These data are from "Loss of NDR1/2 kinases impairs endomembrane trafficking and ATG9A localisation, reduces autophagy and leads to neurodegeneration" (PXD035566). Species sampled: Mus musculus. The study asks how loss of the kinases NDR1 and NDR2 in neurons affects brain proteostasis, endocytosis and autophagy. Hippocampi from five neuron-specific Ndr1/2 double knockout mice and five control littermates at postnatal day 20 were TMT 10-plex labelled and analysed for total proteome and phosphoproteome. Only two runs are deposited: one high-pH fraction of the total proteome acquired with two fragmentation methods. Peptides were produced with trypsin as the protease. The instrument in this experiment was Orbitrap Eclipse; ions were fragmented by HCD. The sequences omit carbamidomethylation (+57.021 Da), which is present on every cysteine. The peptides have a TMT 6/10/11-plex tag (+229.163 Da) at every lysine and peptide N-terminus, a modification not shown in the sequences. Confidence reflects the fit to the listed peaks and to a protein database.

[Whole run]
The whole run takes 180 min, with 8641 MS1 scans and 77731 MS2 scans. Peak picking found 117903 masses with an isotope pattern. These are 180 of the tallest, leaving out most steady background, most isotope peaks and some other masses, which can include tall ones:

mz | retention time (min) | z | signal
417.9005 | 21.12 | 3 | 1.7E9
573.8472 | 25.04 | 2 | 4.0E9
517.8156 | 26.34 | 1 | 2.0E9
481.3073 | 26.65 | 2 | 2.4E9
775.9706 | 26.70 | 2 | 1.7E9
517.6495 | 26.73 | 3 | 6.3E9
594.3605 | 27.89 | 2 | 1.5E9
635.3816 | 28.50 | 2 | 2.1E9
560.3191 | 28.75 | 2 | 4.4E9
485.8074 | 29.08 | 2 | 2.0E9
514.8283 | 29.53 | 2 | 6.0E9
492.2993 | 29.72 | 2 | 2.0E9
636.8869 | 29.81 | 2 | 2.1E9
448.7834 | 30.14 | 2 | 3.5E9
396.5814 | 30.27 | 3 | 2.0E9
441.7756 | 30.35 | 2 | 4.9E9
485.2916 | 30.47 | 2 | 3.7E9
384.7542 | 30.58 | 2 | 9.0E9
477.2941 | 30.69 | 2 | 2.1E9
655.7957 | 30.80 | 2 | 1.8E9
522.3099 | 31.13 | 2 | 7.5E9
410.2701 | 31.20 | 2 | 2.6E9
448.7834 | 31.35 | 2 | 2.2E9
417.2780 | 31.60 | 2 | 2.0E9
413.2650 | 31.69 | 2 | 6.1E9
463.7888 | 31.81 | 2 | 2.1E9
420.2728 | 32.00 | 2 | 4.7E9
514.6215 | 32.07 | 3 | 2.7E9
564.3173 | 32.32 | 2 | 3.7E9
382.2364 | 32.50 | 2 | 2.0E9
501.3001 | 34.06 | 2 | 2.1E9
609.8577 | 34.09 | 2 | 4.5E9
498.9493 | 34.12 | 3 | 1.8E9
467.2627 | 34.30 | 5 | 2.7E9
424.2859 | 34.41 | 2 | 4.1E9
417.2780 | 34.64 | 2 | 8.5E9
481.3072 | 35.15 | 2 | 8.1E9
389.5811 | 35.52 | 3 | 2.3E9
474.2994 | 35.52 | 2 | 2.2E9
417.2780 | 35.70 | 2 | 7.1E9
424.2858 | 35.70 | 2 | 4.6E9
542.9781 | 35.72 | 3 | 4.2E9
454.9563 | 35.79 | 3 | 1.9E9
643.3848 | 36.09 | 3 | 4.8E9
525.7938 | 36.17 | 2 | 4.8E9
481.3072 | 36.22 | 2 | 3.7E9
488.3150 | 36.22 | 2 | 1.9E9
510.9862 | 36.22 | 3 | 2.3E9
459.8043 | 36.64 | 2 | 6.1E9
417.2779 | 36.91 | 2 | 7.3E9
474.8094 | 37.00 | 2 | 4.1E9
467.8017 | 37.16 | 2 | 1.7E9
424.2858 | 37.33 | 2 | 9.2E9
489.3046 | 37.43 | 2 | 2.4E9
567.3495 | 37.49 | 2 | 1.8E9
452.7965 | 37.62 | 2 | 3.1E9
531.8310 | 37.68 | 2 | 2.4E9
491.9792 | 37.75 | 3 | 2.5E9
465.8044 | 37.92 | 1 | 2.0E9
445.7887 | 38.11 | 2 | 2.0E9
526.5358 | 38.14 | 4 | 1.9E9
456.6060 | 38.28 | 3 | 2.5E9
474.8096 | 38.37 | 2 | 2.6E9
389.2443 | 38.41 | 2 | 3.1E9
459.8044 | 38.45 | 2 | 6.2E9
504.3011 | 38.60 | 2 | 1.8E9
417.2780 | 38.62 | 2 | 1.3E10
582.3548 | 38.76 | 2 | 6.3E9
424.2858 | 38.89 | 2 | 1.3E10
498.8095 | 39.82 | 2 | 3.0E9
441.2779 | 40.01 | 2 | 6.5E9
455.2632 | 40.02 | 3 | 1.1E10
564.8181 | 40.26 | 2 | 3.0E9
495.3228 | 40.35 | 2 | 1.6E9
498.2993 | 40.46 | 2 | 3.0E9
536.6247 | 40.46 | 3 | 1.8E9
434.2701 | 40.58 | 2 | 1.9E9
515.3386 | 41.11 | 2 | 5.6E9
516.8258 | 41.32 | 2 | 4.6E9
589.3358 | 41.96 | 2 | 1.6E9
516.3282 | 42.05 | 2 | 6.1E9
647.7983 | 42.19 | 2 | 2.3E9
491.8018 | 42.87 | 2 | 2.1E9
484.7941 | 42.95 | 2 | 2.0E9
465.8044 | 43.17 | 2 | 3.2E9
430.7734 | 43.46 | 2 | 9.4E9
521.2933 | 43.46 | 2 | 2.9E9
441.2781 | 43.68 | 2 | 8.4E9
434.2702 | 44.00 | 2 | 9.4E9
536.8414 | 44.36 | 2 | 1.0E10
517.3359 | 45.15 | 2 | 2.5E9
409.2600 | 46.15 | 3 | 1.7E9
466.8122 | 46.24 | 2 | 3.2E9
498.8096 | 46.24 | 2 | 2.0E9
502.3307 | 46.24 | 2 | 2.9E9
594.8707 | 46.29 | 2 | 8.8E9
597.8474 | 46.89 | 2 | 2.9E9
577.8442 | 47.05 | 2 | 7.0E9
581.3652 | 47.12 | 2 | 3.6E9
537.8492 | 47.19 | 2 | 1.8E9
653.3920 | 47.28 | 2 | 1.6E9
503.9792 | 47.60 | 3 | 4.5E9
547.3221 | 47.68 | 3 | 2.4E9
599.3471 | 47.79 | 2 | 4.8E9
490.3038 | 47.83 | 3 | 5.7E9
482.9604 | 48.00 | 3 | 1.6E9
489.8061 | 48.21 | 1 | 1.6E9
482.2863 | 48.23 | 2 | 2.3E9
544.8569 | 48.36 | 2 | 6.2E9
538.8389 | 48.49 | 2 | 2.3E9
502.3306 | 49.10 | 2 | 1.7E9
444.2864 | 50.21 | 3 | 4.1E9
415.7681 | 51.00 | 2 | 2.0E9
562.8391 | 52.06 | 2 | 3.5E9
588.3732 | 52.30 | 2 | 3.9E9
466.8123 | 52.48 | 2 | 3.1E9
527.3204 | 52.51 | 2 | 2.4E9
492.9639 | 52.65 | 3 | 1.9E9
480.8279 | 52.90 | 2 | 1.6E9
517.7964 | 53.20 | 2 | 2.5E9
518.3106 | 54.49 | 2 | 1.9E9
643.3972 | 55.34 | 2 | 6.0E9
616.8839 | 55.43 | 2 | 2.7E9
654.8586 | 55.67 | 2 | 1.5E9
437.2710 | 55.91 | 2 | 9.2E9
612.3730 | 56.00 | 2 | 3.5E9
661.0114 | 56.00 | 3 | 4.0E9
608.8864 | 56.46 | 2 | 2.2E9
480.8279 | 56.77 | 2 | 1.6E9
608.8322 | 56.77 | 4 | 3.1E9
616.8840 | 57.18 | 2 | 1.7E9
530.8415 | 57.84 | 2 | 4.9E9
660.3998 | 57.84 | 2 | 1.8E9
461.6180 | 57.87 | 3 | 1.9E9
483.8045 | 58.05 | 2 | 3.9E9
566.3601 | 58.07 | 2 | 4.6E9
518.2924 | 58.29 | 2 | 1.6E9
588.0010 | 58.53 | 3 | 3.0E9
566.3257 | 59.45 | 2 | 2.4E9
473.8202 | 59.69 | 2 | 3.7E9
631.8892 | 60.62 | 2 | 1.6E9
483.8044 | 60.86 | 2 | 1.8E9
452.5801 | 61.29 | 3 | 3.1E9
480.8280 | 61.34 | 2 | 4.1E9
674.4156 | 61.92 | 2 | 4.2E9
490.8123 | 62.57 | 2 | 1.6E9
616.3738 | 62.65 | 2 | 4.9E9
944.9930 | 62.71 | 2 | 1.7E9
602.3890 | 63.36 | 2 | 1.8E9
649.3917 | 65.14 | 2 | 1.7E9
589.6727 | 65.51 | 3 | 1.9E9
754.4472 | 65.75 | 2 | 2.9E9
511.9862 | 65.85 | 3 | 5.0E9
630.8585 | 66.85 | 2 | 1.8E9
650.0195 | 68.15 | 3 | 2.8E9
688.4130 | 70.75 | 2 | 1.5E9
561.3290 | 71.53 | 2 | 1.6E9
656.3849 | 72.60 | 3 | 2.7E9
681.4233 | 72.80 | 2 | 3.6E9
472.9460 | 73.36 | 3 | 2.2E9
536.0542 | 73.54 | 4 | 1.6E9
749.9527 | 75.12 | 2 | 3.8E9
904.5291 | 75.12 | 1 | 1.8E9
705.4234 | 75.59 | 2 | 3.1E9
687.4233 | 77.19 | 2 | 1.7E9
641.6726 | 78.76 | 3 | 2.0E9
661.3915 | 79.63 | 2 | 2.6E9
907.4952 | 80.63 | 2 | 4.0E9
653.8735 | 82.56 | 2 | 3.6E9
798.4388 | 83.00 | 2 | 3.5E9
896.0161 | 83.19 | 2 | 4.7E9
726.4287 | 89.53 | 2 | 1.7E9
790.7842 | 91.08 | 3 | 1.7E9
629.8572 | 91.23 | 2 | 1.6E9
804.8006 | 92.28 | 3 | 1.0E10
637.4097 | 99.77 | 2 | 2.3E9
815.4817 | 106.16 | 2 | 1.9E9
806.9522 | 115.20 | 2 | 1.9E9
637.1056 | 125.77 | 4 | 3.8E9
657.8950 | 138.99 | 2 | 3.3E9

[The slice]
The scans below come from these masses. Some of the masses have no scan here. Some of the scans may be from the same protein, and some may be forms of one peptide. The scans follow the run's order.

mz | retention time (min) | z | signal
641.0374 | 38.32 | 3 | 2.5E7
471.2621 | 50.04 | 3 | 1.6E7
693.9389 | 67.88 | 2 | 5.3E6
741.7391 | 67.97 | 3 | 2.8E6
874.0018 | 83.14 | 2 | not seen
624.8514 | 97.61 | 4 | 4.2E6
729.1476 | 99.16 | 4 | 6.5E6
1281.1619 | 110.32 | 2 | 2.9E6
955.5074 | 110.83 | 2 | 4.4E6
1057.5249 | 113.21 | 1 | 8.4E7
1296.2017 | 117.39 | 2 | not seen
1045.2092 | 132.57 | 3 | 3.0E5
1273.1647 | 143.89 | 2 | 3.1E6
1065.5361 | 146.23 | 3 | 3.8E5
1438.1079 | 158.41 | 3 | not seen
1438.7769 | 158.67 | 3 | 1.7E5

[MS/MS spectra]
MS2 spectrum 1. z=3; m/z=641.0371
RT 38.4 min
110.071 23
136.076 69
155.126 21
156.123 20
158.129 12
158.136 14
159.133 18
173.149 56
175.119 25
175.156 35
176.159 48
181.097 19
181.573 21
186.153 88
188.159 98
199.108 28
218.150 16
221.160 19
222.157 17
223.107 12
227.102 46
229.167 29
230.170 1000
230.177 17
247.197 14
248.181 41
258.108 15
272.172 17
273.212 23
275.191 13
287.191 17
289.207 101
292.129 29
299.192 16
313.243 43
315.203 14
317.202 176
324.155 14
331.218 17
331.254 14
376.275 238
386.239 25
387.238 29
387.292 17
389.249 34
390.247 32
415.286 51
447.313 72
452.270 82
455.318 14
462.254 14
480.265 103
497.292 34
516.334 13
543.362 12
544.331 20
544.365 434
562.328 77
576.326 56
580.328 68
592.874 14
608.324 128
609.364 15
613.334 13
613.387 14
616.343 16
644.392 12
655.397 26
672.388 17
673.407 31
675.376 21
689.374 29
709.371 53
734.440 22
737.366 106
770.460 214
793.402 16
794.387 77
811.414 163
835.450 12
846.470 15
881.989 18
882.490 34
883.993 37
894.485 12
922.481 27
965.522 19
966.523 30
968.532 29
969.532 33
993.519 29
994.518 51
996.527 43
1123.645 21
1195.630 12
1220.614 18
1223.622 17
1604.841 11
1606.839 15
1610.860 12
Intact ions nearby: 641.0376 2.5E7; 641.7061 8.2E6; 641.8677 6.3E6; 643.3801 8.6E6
Labelled peaks:
| m/z | ion |
|---|---|
| 376.275 | y1 |
| 447.313 | y2 |
| 544.365 | y3 |
| 673.407 | y4 |
| 770.460 | y5 |
| 592.874 | y7++ |
| 317.202 | b1 |
| 480.265 | b2 |
| 608.324 | b3 |
| 737.366 | b4 |
| 794.387 | b5 |
| 576.326 | b6++ |
| 689.374 | b8++ |
| 655.397 | y4-H2O |
| 462.254 | b2-H2O |
| 616.343 | b7-NH3++ |
| 289.207 | a1 |
| 452.270 | a2 |
| 580.328 | a3 |
| 709.371 | a4 |
| 324.155 | int PEP |
| 544.331 | int EGK |
| 672.388 | int QEGK |
| 136.076 | imm(Y) |
| 230.170 | intact tag |
Top hit: SYQEGKPEPAK
Est. probability: 99%

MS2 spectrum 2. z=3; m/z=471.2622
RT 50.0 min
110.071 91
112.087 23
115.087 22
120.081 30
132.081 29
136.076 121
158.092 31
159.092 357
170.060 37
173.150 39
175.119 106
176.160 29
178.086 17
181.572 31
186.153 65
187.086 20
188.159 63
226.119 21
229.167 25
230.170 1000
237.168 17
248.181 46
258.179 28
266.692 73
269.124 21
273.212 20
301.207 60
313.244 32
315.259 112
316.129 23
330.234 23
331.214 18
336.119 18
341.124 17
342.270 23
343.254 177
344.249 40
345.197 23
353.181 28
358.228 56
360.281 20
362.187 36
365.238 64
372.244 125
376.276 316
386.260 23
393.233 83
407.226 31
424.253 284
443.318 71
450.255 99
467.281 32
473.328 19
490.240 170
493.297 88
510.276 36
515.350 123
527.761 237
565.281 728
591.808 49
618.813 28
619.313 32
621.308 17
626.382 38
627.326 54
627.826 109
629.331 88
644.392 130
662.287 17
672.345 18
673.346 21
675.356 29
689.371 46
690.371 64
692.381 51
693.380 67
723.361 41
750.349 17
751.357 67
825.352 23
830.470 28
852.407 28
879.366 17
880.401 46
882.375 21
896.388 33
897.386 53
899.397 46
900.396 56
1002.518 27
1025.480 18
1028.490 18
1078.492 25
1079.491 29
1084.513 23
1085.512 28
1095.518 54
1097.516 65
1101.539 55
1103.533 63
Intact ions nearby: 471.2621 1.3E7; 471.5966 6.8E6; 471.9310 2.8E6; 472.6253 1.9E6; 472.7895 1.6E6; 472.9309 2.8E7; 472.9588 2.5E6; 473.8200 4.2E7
Labelled peaks:
| m/z | ion |
|---|---|
| 376.276 | y1 |
| 266.692 | y2++ |
| 331.214 | y3++ |
| 424.253 | y4++ |
| 510.276 | y6++ |
| 393.233 | b1 |
| 450.255 | b2 |
| 565.281 | b3 |
| 751.357 | b4 |
| 880.401 | b5 |
| 515.350 | y2-NH3 |
| 258.179 | y2-NH3++ |
| 644.392 | y3-NH3 |
| 830.470 | y4-NH3 |
| 1002.518 | y6-NH3 |
| 365.238 | a1 |
| 723.361 | a4 |
| 852.407 | a5 |
| 112.087 | imm(R-NH3) |
| 136.076 | imm(Y) |
| 159.092 | imm(W) |
| 230.170 | intact tag |
Top hit: YGDWERK
Est. probability: 99%

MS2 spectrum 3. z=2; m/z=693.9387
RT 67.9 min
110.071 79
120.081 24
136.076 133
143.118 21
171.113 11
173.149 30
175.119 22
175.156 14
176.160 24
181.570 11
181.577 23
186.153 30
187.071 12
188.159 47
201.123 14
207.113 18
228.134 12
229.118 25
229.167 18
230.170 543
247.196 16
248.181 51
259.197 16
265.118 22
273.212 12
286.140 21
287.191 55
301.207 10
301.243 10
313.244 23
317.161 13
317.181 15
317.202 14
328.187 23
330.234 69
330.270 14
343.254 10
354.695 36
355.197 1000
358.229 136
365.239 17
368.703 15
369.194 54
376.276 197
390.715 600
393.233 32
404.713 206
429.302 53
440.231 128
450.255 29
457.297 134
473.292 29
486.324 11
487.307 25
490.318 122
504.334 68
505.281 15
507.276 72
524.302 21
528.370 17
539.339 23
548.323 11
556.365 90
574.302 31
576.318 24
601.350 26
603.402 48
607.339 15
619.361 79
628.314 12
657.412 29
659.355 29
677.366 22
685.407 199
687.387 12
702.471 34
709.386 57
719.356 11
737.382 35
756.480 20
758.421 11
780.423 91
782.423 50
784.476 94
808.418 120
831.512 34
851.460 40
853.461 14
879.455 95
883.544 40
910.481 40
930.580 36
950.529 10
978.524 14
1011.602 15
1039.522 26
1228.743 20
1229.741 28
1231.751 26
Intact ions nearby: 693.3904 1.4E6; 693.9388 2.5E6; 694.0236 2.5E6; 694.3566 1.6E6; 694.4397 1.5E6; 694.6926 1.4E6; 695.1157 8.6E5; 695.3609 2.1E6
Labelled peaks:
| m/z | ion |
|---|---|
| 376.276 | y1 |
| 504.334 | y2 |
| 603.402 | y3 |
| 702.471 | y4 |
| 831.512 | y5 |
| 930.580 | y6 |
| 287.191 | b1 |
| 358.229 | b2 |
| 457.297 | b3 |
| 556.365 | b4 |
| 685.407 | b5 |
| 784.476 | b6 |
| 883.544 | b7 |
| 1011.602 | b8 |
| 486.324 | y2-H2O |
| 487.307 | y2-NH3 |
| 259.197 | a1 |
| 330.234 | a2 |
| 429.302 | a3 |
| 528.370 | a4 |
| 657.412 | a5 |
| 756.480 | a6 |
| 328.187 | int VVE |
| 230.170 | intact tag |
Top hit: GAVVEVVQK
Est. probability: 99%

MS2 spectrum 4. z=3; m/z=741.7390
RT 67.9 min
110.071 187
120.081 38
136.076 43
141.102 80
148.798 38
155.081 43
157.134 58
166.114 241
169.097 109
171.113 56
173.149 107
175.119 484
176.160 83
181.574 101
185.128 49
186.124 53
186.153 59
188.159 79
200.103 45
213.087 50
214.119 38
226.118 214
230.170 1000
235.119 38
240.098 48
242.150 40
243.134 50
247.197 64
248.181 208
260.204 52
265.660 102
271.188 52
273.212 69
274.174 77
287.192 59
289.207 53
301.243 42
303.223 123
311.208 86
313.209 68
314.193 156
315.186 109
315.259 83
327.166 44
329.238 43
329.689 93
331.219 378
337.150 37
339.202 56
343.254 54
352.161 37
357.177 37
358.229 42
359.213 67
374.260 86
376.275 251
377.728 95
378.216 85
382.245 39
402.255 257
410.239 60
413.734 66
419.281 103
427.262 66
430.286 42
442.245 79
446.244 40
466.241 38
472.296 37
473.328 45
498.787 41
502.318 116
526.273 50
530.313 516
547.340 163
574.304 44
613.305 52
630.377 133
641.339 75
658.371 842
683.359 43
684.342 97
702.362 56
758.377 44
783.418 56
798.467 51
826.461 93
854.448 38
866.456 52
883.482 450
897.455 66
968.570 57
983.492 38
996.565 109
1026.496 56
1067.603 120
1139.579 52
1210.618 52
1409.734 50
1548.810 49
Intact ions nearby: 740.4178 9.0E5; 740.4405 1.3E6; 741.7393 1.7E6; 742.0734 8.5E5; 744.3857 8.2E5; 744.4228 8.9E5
Labelled peaks:
| m/z | ion |
|---|---|
| 175.119 | y1 |
| 166.114 | y2++ |
| 446.244 | y3 |
| 783.418 | y15++ |
| 331.219 | b1 |
| 402.255 | b2 |
| 530.313 | b3 |
| 658.371 | b4 |
| 826.461 | b6 |
| 883.482 | b7 |
| 996.565 | b8 |
| 1067.603 | b9 |
| 313.209 | y2-H2O |
| 314.193 | y2-NH3 |
| 526.273 | y4-NH3 |
| 613.305 | y5-NH3 |
| 683.359 | y6-H2O |
| 684.342 | y6-NH3 |
| 897.455 | y8-NH3 |
| 1026.496 | y9-NH3 |
| 1139.579 | y10-NH3 |
| 1210.618 | y11-NH3 |
| 1548.810 | y15-NH3 |
| 641.339 | b4-NH3 |
| 866.456 | b7-NH3 |
| 303.223 | a1 |
| 374.260 | a2 |
| 502.318 | a3 |
| 630.377 | a4 |
| 798.467 | a6 |
| 968.570 | a8 |
| 141.102 | int PA-CO |
| 157.134 | int LA-CO |
| 169.097 | int PA |
| 171.113 | int GL |
| 185.128 | int LA |
| 186.124 | int NV-CO |
| 200.103 | int AQ |
| 213.087 | int PD |
| 214.119 | int NV |
| 226.118 | int QP |
| 242.150 | int AGL |
| 243.134 | int LE |
| 339.202 | int PAGL |
| 357.177 | int LEN |
| 410.239 | int PAGLA |
| 230.170 | intact tag |
Top hit: TAQQPAGLALENVASPDRR
Est. probability: 99%

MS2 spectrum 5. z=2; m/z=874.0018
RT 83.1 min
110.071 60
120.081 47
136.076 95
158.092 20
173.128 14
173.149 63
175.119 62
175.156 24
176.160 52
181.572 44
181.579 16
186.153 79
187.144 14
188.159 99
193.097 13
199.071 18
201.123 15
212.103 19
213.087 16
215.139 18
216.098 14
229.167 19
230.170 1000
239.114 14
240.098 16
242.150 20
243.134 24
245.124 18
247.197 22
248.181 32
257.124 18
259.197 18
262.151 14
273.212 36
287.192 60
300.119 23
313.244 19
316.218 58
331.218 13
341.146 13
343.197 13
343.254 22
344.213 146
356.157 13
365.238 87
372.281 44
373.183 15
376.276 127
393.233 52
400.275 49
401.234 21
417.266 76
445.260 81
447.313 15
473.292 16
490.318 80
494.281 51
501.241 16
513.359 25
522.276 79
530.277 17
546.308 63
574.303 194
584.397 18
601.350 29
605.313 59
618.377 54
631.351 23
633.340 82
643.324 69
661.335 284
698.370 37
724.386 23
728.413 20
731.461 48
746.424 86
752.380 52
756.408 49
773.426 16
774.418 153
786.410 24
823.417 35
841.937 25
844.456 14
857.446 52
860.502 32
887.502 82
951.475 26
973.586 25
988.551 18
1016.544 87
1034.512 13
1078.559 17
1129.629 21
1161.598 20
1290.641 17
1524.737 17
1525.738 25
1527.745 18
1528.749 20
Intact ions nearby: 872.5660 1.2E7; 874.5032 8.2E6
Labelled peaks:
| m/z | ion |
|---|---|
| 376.276 | y1 |
| 490.318 | y2 |
| 618.377 | y3 |
| 731.461 | y4 |
| 860.502 | y5 |
| 973.586 | y6 |
| 344.213 | b1 |
| 445.260 | b2 |
| 574.303 | b3 |
| 661.335 | b4 |
| 774.418 | b5 |
| 887.502 | b6 |
| 1016.544 | b7 |
| 1129.629 | b8 |
| 473.292 | y2-NH3 |
| 601.350 | y3-NH3 |
| 643.324 | b4-H2O |
| 756.408 | b5-H2O |
| 316.218 | a1 |
| 417.266 | a2 |
| 546.308 | a3 |
| 633.340 | a4 |
| 746.424 | a5 |
| 988.551 | a7 |
| 230.170 | intact tag |
Top hit: NTESIIELQNK
Est. probability: 99%

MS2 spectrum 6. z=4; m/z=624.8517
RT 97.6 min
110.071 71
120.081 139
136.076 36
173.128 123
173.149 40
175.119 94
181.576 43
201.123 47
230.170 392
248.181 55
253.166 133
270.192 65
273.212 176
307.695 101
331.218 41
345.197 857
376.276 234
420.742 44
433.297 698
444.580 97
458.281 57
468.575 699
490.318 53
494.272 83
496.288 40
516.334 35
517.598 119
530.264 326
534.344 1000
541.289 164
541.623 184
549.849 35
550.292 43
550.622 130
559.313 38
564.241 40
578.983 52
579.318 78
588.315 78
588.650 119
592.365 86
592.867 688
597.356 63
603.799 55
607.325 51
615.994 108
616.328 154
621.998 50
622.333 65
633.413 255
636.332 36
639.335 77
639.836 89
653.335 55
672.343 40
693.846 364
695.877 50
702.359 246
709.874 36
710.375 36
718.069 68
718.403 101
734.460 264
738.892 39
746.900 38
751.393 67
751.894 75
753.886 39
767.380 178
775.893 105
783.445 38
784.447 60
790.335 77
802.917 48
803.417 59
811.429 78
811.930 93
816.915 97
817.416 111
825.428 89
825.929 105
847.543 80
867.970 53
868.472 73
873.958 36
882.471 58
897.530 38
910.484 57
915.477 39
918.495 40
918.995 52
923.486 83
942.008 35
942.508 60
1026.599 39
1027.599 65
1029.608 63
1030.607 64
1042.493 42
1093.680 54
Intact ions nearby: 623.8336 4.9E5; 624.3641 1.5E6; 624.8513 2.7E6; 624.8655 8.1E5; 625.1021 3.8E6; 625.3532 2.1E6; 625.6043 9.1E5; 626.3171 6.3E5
Labelled peaks:
| m/z | ion |
|---|---|
| 376.276 | y1 |
| 433.297 | y2 |
| 534.344 | y3 |
| 633.413 | y4 |
| 734.460 | y5 |
| 847.543 | y6 |
| 1093.680 | y8 |
| 942.008 | y14++ |
| 718.069 | y16+++ |
| 345.197 | b1 |
| 458.281 | b2 |
| 307.695 | b3++ |
| 420.742 | b5++ |
| 702.359 | b9++ |
| 468.575 | b9+++ |
| 775.893 | b10++ |
| 517.598 | b10+++ |
| 825.428 | b11++ |
| 550.622 | b11+++ |
| 588.315 | b12+++ |
| 621.998 | b13+++ |
| 516.334 | y3-H2O |
| 597.356 | b3-NH3 |
| 636.332 | b8-NH3++ |
| 693.846 | b9-NH3++ |
| 767.380 | b10-NH3++ |
| 816.915 | b11-NH3++ |
| 923.486 | b13-H2O++ |
| 173.128 | int TV-CO |
| 201.123 | int TV |
| 270.192 | int IR |
| 496.288 | int IRPE |
| 564.241 | int YRED |
| 790.335 | int PEYRED |
| 120.081 | imm(F) |
| 136.076 | imm(Y) |
| 230.170 | intact tag |
| 588.650 | b12+++ isotope |
| 622.333 | b13+++ isotope |
| 718.403 | y16+++ isotope |
| 817.416 | b11-NH3++ isotope |
| 825.929 | b11++ isotope |
| 942.508 | y14++ isotope |
Top hit: DIRPEYREDFVLTVTGK
Est. probability: 99%

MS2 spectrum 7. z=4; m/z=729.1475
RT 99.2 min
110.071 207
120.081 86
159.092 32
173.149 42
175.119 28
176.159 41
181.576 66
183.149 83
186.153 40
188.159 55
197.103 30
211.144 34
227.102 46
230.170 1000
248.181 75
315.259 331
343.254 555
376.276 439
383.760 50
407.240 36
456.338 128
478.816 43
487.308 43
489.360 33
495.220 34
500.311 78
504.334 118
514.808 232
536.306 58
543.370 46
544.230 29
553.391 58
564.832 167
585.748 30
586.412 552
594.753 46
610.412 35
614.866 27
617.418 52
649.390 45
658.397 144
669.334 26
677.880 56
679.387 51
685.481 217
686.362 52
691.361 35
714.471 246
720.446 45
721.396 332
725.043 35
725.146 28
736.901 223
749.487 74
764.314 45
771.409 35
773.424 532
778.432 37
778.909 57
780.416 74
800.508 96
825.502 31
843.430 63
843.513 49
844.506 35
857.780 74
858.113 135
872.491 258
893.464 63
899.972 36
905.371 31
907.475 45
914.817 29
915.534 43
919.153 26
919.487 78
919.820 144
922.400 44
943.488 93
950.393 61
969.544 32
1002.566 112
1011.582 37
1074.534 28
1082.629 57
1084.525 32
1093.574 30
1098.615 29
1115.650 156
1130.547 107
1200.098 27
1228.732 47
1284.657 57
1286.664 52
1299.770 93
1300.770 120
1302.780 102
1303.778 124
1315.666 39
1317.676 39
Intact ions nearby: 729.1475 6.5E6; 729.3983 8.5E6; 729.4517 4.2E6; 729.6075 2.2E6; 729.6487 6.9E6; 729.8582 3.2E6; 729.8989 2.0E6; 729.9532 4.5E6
Labelled peaks:
| m/z | ion |
|---|---|
| 376.276 | y1 |
| 504.334 | y2 |
| 617.418 | y3 |
| 714.471 | y4 |
| 843.513 | y5 |
| 500.311 | y6++ |
| 564.832 | y7++ |
| 677.880 | y9++ |
| 721.396 | y10++ |
| 778.909 | y11++ |
| 843.430 | y12++ |
| 899.972 | y13++ |
| 943.488 | y14++ |
| 1074.534 | y16++ |
| 857.780 | y20+++ |
| 343.254 | b1 |
| 553.391 | b3 |
| 610.412 | b4 |
| 383.760 | b5++ |
| 514.808 | b7++ |
| 1115.650 | b8 |
| 1228.732 | b9 |
| 614.866 | b9++ |
| 679.387 | b10++ |
| 736.901 | b11++ |
| 780.416 | b12++ |
| 893.464 | b14++ |
| 487.308 | y2-NH3 |
| 825.502 | y5-H2O |
| 749.487 | b5-NH3 |
| 1011.582 | b7-NH3 |
| 1098.615 | b8-NH3 |
| 771.409 | b12-H2O++ |
| 315.259 | a1 |
| 183.149 | int PL-CO |
| 211.144 | int PL |
| 227.102 | int PE |
| 686.362 | int PLGRFD |
| 120.081 | imm(F) |
| 230.170 | intact tag |
| 858.113 | y20+++ isotope |
Top hit: LPLGRFDSLEDSPEEREPLQK
Est. probability: 99%
Probable co-eluting peptide: ILSDDVPIK, charge 2, m/z 729.45; its peaks: b2 456.338, y2 489.360, b3 543.370, y3 586.412, b4 658.397, y4 685.481, b5 773.424, y5 800.508, b6 872.491, y6 915.534, b7 969.544, y7 1002.566, b8 1082.629

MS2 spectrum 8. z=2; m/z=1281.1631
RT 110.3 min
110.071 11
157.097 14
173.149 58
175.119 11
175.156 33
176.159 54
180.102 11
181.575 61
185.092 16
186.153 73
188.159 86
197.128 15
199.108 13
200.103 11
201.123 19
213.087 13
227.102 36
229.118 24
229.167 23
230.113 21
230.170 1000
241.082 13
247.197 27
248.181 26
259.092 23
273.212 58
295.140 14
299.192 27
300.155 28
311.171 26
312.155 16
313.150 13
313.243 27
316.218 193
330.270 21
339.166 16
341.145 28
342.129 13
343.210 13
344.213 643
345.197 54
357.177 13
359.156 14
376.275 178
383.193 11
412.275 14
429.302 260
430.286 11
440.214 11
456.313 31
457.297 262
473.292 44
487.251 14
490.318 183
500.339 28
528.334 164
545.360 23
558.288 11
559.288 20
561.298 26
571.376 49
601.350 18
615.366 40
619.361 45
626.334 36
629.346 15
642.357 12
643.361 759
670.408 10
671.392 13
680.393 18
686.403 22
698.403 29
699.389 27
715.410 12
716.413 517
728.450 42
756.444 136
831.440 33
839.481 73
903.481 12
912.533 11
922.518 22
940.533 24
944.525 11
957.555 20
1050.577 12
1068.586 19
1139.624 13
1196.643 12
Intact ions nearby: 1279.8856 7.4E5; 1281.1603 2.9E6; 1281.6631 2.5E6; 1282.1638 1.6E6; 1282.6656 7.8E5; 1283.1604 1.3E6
Labelled peaks:
| m/z | ion |
|---|---|
| 376.275 | y1 |
| 490.318 | y2 |
| 619.361 | y3 |
| 716.413 | y4 |
| 831.440 | y5 |
| 944.525 | y6 |
| 344.213 | b1 |
| 457.297 | b2 |
| 528.334 | b3 |
| 643.361 | b4 |
| 756.444 | b5 |
| 903.481 | b6 |
| 473.292 | y2-NH3 |
| 601.350 | y3-H2O |
| 698.403 | y4-H2O |
| 699.389 | y4-NH3 |
| 626.334 | b4-NH3 |
| 839.481 | b6-CH4SO |
| 940.533 | b7-CH4SO |
| 1068.586 | b8-CH4SO |
| 1139.624 | b9-CH4SO |
| 1196.643 | b10-CH4SO |
| 316.218 | a1 |
| 429.302 | a2 |
| 500.339 | a3 |
| 615.366 | a4 |
| 728.450 | a5 |
| 157.097 | int GV |
| 185.092 | int DP-CO |
| 199.108 | int PE-CO |
| 200.103 | int QA |
| 201.123 | int DL-CO |
| 213.087 | int DP |
| 227.102 | int PE |
| 229.118 | int DL |
| 230.113 | int TQ |
| 241.082 | int EE-H2O |
| 259.092 | int EE |
| 300.155 | int IAD |
| 341.145 | int PEN |
| 342.129 | int DPE |
| 357.177 | int AGVE |
| 230.170 | intact tag |
Top hit: NIADLM[+15.9949]TQAGVEELDPENK
Est. probability: 99%

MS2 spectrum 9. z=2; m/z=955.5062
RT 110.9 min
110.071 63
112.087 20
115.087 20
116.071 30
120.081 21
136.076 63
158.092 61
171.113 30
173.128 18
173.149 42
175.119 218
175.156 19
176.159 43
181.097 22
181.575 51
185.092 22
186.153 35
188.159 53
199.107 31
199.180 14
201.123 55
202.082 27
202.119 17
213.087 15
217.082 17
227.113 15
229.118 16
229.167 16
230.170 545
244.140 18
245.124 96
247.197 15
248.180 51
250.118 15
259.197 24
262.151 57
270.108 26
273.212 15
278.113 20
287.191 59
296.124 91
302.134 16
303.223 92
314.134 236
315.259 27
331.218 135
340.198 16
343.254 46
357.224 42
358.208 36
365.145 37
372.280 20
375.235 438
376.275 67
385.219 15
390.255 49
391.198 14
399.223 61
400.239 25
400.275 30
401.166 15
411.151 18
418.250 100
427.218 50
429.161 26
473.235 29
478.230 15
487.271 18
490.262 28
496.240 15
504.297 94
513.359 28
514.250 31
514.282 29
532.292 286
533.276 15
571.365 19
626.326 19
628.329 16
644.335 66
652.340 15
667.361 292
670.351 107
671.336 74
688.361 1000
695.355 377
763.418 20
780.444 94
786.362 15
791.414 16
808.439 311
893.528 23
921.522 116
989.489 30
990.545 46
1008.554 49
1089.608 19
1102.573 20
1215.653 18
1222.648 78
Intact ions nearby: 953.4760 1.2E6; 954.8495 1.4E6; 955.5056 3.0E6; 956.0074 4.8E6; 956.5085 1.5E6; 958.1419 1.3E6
Labelled peaks:
| m/z | ion |
|---|---|
| 175.119 | y1 |
| 262.151 | y2 |
| 375.235 | y3 |
| 490.262 | y4 |
| 688.361 | y6 |
| 989.489 | y9 |
| 1102.573 | y10 |
| 1215.653 | y11 |
| 331.218 | b1 |
| 418.250 | b2 |
| 532.292 | b3 |
| 695.355 | b4 |
| 808.439 | b5 |
| 921.522 | b6 |
| 1008.554 | b7 |
| 1222.648 | b9 |
| 158.092 | y1-NH3 |
| 244.140 | y2-H2O |
| 245.124 | y2-NH3 |
| 357.224 | y3-H2O |
| 358.208 | y3-NH3 |
| 473.235 | y4-NH3 |
| 670.351 | y6-H2O |
| 671.336 | y6-NH3 |
| 786.362 | y7-NH3 |
| 400.239 | b2-H2O |
| 514.282 | b3-H2O |
| 791.414 | b5-NH3 |
| 990.545 | b7-H2O |
| 1089.608 | b8-H2O |
| 303.223 | a1 |
| 390.255 | a2 |
| 504.297 | a3 |
| 667.361 | a4 |
| 780.444 | a5 |
| 893.528 | a6 |
| 171.113 | int PT-CO |
| 173.128 | int IS-CO |
| 181.097 | int PT-H2O |
| 185.092 | int DP-CO |
| 199.107 | int PT |
| 201.123 | int IS |
| 202.082 | int SN |
| 213.087 | int DP |
| 217.082 | int TD |
| 229.118 | int DL |
| 250.118 | int NY-CO |
| 278.113 | int NY |
| 296.124 | int DPT-H2O |
| 302.134 | int SVD |
| 314.134 | int DPT |
| 365.145 | int SNY |
| 391.198 | int NYL |
| 427.218 | int PTDL |
| 429.161 | int DPTD |
| 478.230 | int SNYL |
| 514.250 | int PTDLS |
| 112.087 | imm(R-NH3) |
| 136.076 | imm(Y) |
| 230.170 | intact tag |
Top hit: TSNYLISVDPTDLSR
Est. probability: 99%

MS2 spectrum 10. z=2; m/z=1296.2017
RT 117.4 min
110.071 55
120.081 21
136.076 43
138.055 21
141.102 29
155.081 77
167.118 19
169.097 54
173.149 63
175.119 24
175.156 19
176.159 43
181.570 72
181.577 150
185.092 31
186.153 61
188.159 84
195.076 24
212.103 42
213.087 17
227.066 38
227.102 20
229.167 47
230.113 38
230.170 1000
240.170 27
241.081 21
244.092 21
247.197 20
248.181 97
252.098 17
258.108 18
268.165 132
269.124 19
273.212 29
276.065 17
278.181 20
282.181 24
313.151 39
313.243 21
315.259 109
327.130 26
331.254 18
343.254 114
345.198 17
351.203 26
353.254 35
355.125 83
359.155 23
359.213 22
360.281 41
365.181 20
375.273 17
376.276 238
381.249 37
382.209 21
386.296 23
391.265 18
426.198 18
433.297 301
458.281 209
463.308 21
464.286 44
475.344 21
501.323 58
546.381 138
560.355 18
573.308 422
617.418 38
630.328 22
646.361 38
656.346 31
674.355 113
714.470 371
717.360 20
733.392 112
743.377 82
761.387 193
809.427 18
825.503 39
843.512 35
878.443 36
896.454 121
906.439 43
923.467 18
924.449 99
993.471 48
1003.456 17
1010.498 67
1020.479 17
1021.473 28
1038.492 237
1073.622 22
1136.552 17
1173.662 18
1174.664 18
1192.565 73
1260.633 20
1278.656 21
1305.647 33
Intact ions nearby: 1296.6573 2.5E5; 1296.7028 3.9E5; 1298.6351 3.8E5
Labelled peaks:
| m/z | ion |
|---|---|
| 376.276 | y1 |
| 433.297 | y2 |
| 546.381 | y3 |
| 617.418 | y4 |
| 714.470 | y5 |
| 843.512 | y6 |
| 1173.662 | y9 |
| 343.254 | b1 |
| 458.281 | b2 |
| 573.308 | b3 |
| 674.355 | b4 |
| 761.387 | b5 |
| 924.449 | b6 |
| 1038.492 | b7 |
| 1192.565 | b9 |
| 1305.647 | b10 |
| 825.503 | y6-H2O |
| 656.346 | b4-H2O |
| 743.377 | b5-H2O |
| 906.439 | b6-H2O |
| 1020.479 | b7-H2O |
| 1021.473 | b7-NH3 |
| 315.259 | a1 |
| 646.361 | a4 |
| 733.392 | a5 |
| 896.454 | a6 |
| 1010.498 | a7 |
| 141.102 | int PA-CO |
| 155.081 | int PG |
| 169.097 | int PA |
| 212.103 | int NP |
| 227.102 | int EP |
| 230.113 | int TQ |
| 258.108 | int QE |
| 268.165 | int PGL |
| 269.124 | int NPG |
| 282.181 | int PAI |
| 359.155 | int TQE |
| 381.249 | int PGLL |
| 382.209 | int NPGL |
| 426.198 | int QEPA |
| 136.076 | imm(Y) |
| 230.170 | intact tag |
| 1174.664 | y9 isotope |
Top hit: LDDTSYNPGLLTTQEPAIGK
Est. probability: 99%

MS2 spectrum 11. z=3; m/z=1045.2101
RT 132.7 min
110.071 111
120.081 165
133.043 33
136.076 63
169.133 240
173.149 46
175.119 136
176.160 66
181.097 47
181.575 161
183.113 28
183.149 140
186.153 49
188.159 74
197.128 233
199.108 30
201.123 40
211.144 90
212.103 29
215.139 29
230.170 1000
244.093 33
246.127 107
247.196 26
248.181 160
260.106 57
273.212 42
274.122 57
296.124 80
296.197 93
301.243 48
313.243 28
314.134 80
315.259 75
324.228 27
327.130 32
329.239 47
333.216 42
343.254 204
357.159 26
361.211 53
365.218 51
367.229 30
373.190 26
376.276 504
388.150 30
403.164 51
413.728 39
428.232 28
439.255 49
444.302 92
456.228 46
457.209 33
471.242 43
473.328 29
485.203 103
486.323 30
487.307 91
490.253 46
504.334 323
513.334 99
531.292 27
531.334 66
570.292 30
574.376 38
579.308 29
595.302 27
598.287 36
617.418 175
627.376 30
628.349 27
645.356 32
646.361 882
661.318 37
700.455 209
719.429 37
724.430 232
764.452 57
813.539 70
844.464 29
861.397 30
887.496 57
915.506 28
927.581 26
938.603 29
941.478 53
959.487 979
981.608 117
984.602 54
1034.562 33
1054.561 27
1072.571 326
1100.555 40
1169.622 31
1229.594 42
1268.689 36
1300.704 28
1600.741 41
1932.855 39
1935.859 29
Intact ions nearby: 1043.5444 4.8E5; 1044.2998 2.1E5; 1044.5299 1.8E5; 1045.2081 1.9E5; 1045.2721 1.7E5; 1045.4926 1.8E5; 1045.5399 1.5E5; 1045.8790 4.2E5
Labelled peaks:
| m/z | ion |
|---|---|
| 376.276 | y1 |
| 504.334 | y2 |
| 617.418 | y3 |
| 764.452 | y4 |
| 343.254 | b1 |
| 444.302 | b2 |
| 531.334 | b3 |
| 646.361 | b4 |
| 844.464 | b6 |
| 959.487 | b7 |
| 1072.571 | b8 |
| 1169.622 | b9 |
| 1268.689 | b10 |
| 486.323 | y2-H2O |
| 487.307 | y2-NH3 |
| 700.455 | y4-CH4SO |
| 813.539 | y5-CH4SO |
| 927.581 | y6-CH4SO |
| 984.602 | y7-CH4SO |
| 1300.704 | y10-CH4SO |
| 628.349 | b4-H2O |
| 941.478 | b7-H2O |
| 1054.561 | b8-H2O |
| 315.259 | a1 |
| 169.133 | int PV-CO |
| 181.097 | int PT-H2O |
| 183.149 | int IP-CO |
| 197.128 | int PV |
| 199.108 | int PT |
| 211.144 | int IP |
| 246.127 | int CL-CO |
| 260.106 | int VC |
| 274.122 | int CL |
| 296.124 | int DPT-H2O |
| 296.197 | int PVV |
| 314.134 | int DPT |
| 373.190 | int VCL |
| 403.164 | int CLE |
| 456.228 | int PVVC |
| 133.043 | imm(C(cam)) |
| 230.170 | intact tag |
Top hit: LTSDPTDIPVVCLESDNGNIM[+15.9949]IQK
Est. probability: 99%

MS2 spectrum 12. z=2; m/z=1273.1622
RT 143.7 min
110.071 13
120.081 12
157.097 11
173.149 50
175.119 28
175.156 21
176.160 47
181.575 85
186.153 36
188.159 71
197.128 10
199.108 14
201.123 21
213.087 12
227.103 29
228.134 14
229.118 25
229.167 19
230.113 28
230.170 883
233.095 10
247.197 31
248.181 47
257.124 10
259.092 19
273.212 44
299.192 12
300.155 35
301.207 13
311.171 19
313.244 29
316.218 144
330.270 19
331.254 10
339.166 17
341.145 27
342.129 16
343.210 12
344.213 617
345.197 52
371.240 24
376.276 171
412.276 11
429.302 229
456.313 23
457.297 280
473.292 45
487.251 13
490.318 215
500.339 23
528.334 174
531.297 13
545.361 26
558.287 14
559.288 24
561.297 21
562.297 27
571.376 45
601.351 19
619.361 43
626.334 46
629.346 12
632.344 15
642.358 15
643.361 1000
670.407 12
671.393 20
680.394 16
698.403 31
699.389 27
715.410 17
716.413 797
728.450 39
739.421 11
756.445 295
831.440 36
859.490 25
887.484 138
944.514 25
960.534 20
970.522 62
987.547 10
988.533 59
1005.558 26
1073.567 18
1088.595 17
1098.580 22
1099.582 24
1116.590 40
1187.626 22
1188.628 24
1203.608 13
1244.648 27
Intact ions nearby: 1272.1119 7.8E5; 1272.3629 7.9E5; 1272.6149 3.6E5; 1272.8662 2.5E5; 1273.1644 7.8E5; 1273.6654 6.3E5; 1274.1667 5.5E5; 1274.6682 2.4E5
Relative to scan 8, this peptide measures about 16.00 Da lighter. The peaks in common include that scan's b3, b4, b5, y1, y2, y3, y4 and y5. Shifted by that mass: scan 8's b6 to 887.484.
Labelled peaks:
| m/z | ion |
|---|---|
| 376.276 | y1 |
| 490.318 | y2 |
| 619.361 | y3 |
| 716.413 | y4 |
| 831.440 | y5 |
| 1073.567 | y7 |
| 344.213 | b1 |
| 457.297 | b2 |
| 528.334 | b3 |
| 643.361 | b4 |
| 756.445 | b5 |
| 887.484 | b6 |
| 988.533 | b7 |
| 1116.590 | b8 |
| 1187.626 | b9 |
| 1244.648 | b10 |
| 473.292 | y2-NH3 |
| 601.351 | y3-H2O |
| 698.403 | y4-H2O |
| 699.389 | y4-NH3 |
| 626.334 | b4-NH3 |
| 739.421 | b5-NH3 |
| 970.522 | b7-H2O |
| 1098.580 | b8-H2O |
| 316.218 | a1 |
| 429.302 | a2 |
| 500.339 | a3 |
| 728.450 | a5 |
| 859.490 | a6 |
| 960.534 | a7 |
| 1088.595 | a8 |
| 157.097 | int GV |
| 199.108 | int PE-CO |
| 201.123 | int DL-CO |
| 213.087 | int DP |
| 227.103 | int PE |
| 228.134 | int AGV |
| 229.118 | int DL |
| 230.113 | int TQ |
| 233.095 | int MT |
| 257.124 | int QAG |
| 259.092 | int EE |
| 300.155 | int IAD |
| 341.145 | int PEN |
| 342.129 | int DPE |
| 230.170 | intact tag |
| 1099.582 | b8-H2O isotope |
| 1188.628 | b9 isotope |
Top hit: NIADLMTQAGVEELDPENK
Est. probability: 99%

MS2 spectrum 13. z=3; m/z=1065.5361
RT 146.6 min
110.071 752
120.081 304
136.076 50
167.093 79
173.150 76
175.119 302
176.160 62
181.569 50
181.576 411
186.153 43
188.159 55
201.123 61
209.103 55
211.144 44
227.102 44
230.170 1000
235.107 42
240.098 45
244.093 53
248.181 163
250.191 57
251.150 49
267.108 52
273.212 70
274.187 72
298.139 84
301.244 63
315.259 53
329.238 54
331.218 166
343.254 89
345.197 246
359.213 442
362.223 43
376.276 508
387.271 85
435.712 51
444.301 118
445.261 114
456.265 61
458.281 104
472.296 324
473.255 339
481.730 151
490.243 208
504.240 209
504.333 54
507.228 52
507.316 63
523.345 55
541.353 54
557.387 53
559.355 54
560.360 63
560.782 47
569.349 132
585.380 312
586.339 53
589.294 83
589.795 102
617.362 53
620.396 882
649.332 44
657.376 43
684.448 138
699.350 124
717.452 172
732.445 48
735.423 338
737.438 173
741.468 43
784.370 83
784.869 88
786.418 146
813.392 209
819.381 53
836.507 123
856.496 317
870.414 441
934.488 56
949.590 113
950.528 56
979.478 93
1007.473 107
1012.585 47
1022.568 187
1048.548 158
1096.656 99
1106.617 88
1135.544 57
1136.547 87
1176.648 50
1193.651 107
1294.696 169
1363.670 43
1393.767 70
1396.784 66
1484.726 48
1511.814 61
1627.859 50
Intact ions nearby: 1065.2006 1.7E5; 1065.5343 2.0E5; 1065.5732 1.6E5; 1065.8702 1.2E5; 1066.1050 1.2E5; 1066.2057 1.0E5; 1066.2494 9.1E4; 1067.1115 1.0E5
Labelled peaks:
| m/z | ion |
|---|---|
| 175.119 | y1 |
| 274.187 | y2 |
| 387.271 | y3 |
| 617.362 | y5 |
| 950.528 | y8 |
| 1106.617 | y10 |
| 1193.651 | y11 |
| 1294.696 | y12 |
| 1393.767 | y13 |
| 1627.859 | y15 |
| 345.197 | b1 |
| 473.255 | b2 |
| 699.350 | b4 |
| 813.392 | b5 |
| 870.414 | b6 |
| 1007.473 | b7 |
| 504.240 | b7++ |
| 560.782 | b8++ |
| 589.294 | b9++ |
| 784.370 | b12++ |
| 445.261 | a2 |
| 979.478 | a7 |
| 110.071 | imm(H) |
| 120.081 | imm(F) |
| 230.170 | intact tag |
| 589.795 | b9++ isotope |
| 784.869 | b12++ isotope |
Top hit: DQPENGHLGFQDSFVTSGVFSVTELVR
Est. probability: 99%

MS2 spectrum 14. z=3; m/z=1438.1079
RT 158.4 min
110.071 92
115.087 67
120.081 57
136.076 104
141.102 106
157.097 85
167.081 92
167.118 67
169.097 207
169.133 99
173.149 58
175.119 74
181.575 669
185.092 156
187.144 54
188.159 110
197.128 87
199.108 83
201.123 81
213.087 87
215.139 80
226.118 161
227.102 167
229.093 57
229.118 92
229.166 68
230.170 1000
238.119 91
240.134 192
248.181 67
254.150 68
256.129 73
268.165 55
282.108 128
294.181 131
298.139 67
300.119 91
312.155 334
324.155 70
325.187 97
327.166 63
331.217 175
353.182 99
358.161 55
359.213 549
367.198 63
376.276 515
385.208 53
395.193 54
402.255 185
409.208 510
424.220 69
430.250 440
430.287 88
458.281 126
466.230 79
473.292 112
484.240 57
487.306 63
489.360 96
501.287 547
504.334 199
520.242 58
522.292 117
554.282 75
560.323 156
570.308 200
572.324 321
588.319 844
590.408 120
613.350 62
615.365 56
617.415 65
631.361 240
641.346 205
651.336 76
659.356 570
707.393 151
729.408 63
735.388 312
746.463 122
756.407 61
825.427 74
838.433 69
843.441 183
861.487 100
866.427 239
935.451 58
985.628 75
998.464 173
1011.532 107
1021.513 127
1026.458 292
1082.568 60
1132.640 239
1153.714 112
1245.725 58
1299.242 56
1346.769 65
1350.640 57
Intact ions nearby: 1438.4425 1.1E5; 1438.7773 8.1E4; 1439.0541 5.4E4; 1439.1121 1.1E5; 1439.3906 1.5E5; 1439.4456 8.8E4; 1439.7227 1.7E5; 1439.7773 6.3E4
Labelled peaks:
| m/z | ion |
|---|---|
| 376.276 | y1 |
| 489.360 | y2 |
| 590.408 | y3 |
| 985.628 | y7 |
| 1153.714 | y9 |
| 359.213 | b1 |
| 430.250 | b2 |
| 501.287 | b3 |
| 588.319 | b4 |
| 659.356 | b5 |
| 756.407 | b6 |
| 843.441 | b7 |
| 1011.532 | b9 |
| 1082.568 | b10 |
| 570.308 | b4-H2O |
| 641.346 | b5-H2O |
| 825.427 | b7-H2O |
| 331.217 | a1 |
| 402.255 | a2 |
| 473.292 | a3 |
| 560.323 | a4 |
| 631.361 | a5 |
| 238.119 | int SAP-H2O |
| 240.134 | int PAA |
| 256.129 | int SAP |
| 294.181 | int PPV |
| 298.139 | int APE |
| 312.155 | int PVD |
| 324.155 | int PEP |
| 327.166 | int ASAP |
| 353.182 | int APSP |
| 358.161 | int DIE |
| 395.193 | int APEP |
| 409.208 | int PPVD |
| 424.220 | int PSPAA |
| 466.230 | int PAAPE |
| 522.292 | int PPVDI |
| 554.282 | int PVDIE |
| 651.336 | int PPVDIE |
| 120.081 | imm(F) |
| 230.170 | intact tag |
Top hit: EAASAPSPAAPEPPVDIEVQDLEEFALRPAPQGITIK
Est. probability: 90%

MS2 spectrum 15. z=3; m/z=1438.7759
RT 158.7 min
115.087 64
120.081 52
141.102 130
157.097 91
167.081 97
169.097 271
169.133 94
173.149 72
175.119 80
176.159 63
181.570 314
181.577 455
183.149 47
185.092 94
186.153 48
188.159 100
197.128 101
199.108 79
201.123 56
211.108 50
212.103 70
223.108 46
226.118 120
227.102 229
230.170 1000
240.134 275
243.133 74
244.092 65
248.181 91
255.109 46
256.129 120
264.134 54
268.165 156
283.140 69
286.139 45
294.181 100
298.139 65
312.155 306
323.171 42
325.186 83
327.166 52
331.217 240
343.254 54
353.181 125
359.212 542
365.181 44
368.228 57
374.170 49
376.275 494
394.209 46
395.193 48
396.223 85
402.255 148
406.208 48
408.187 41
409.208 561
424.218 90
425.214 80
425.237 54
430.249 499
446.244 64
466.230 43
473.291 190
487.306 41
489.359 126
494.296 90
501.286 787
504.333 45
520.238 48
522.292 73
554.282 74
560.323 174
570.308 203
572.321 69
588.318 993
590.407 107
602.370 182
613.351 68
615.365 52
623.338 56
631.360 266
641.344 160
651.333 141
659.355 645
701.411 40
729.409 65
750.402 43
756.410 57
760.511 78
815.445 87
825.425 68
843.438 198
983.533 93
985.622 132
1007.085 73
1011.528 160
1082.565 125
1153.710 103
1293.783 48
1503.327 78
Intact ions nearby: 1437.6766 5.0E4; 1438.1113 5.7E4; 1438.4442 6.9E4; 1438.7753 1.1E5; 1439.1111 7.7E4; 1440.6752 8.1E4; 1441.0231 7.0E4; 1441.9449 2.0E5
Labelled peaks:
| m/z | ion |
|---|---|
| 376.275 | y1 |
| 489.359 | y2 |
| 590.407 | y3 |
| 760.511 | y5 |
| 985.622 | y7 |
| 1153.710 | y9 |
| 359.212 | b1 |
| 430.249 | b2 |
| 501.286 | b3 |
| 588.318 | b4 |
| 659.355 | b5 |
| 756.410 | b6 |
| 843.438 | b7 |
| 1011.528 | b9 |
| 1082.565 | b10 |
| 570.308 | b4-H2O |
| 641.344 | b5-H2O |
| 825.425 | b7-H2O |
| 331.217 | a1 |
| 402.255 | a2 |
| 473.291 | a3 |
| 560.323 | a4 |
| 631.360 | a5 |
| 815.445 | a7 |
| 983.533 | a9 |
| 141.102 | int AP-CO |
| 157.097 | int PS-CO |
| 167.081 | int PS-H2O |
| 169.097 | int AP |
| 169.133 | int PV-CO |
| 185.092 | int PS |
| 197.128 | int PV |
| 199.108 | int PE-CO |
| 226.118 | int PQ |
| 227.102 | int PE |
| 240.134 | int PAA |
| 243.133 | int IE |
| 244.092 | int QD |
| 256.129 | int SAP |
| 283.140 | int PQG |
| 294.181 | int PPV |
| 298.139 | int APE |
| 312.155 | int PVD |
| 327.166 | int ASAP |
| 353.181 | int APSP |
| 394.209 | int PAPQ |
| 395.193 | int APEP |
| 396.223 | int PQGI |
| 409.208 | int PPVD |
| 424.218 | int PSPAA |
| 425.237 | int PVDI |
| 466.230 | int PAAPE |
| 522.292 | int PPVDI |
| 554.282 | int PVDIE |
| 651.333 | int PPVDIE |
| 120.081 | imm(F) |
| 230.170 | intact tag |
Top hit: EAASAPSPAAPEPPVDIEVQDLEEFALRPAPQGITIK at M+2
Est. probability: 90%

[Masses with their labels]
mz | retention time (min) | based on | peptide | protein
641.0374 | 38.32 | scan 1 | SYQEGKPEPAK | Sdhaf4
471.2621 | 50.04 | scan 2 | YGDWERK | Sdhaf4
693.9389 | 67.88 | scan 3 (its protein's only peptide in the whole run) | GAVVEVVQK | Sh3pxd2b (rests on one peptide)
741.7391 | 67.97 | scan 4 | TAQQPAGLALENVASPDRR | Jcad
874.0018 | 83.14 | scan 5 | NTESIIELQNK | Tub
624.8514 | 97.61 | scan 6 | DIRPEYREDFVLTVTGK | Nfia
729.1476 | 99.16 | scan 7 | LPLGRFDSLEDSPEEREPLQK | Sdhaf4
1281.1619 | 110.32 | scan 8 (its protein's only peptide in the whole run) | NIADLM[+15.9949]TQAGVEELDPENK | Hsbp1 (rests on one peptide)
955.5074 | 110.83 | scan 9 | TSNYLISVDPTDLSR | Tub
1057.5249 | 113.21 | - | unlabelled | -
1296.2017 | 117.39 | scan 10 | LDDTSYNPGLLTTQEPAIGK | Jcad
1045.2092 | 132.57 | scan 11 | LTSDPTDIPVVCLESDNGNIM[+15.9949]IQK | Lamtor5
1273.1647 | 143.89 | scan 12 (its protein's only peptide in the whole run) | NIADLMTQAGVEELDPENK | Hsbp1 (rests on one peptide)
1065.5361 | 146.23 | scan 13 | DQPENGHLGFQDSFVTSGVFSVTELVR | Nfia
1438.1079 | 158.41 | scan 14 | EAASAPSPAAPEPPVDIEVQDLEEFALRPAPQGITIK | Tub
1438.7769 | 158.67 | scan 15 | EAASAPSPAAPEPPVDIEVQDLEEFALRPAPQGITIK at M+2 | Tub

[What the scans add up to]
- Scans 1, 2 and 7: 3 peptides of Succinate dehydrogenase assembly factor 4, mitochondrial (Sdhaf4, Q8BTE0). These scans cover residues 31-41, 49-69 and 92-98 of its 104 residues.
- Scans 4 and 10: 2 peptides of Junctional cadherin 5-associated protein (Jcad, Q5DTX6). These scans cover residues 451-470 and 874-892 of its 1320 residues.
- Scans 5, 9, 14 and 15: 3 peptides of Tubby protein (Tub, P50586). These scans cover residues 229-265, 308-322 and 417-427 of its 505 residues.
- Scans 6 and 13: 2 peptides of Nuclear factor 1 A-type (Nfia, Q02780). These scans cover residues 105-121 and 227-253 of its 532 residues.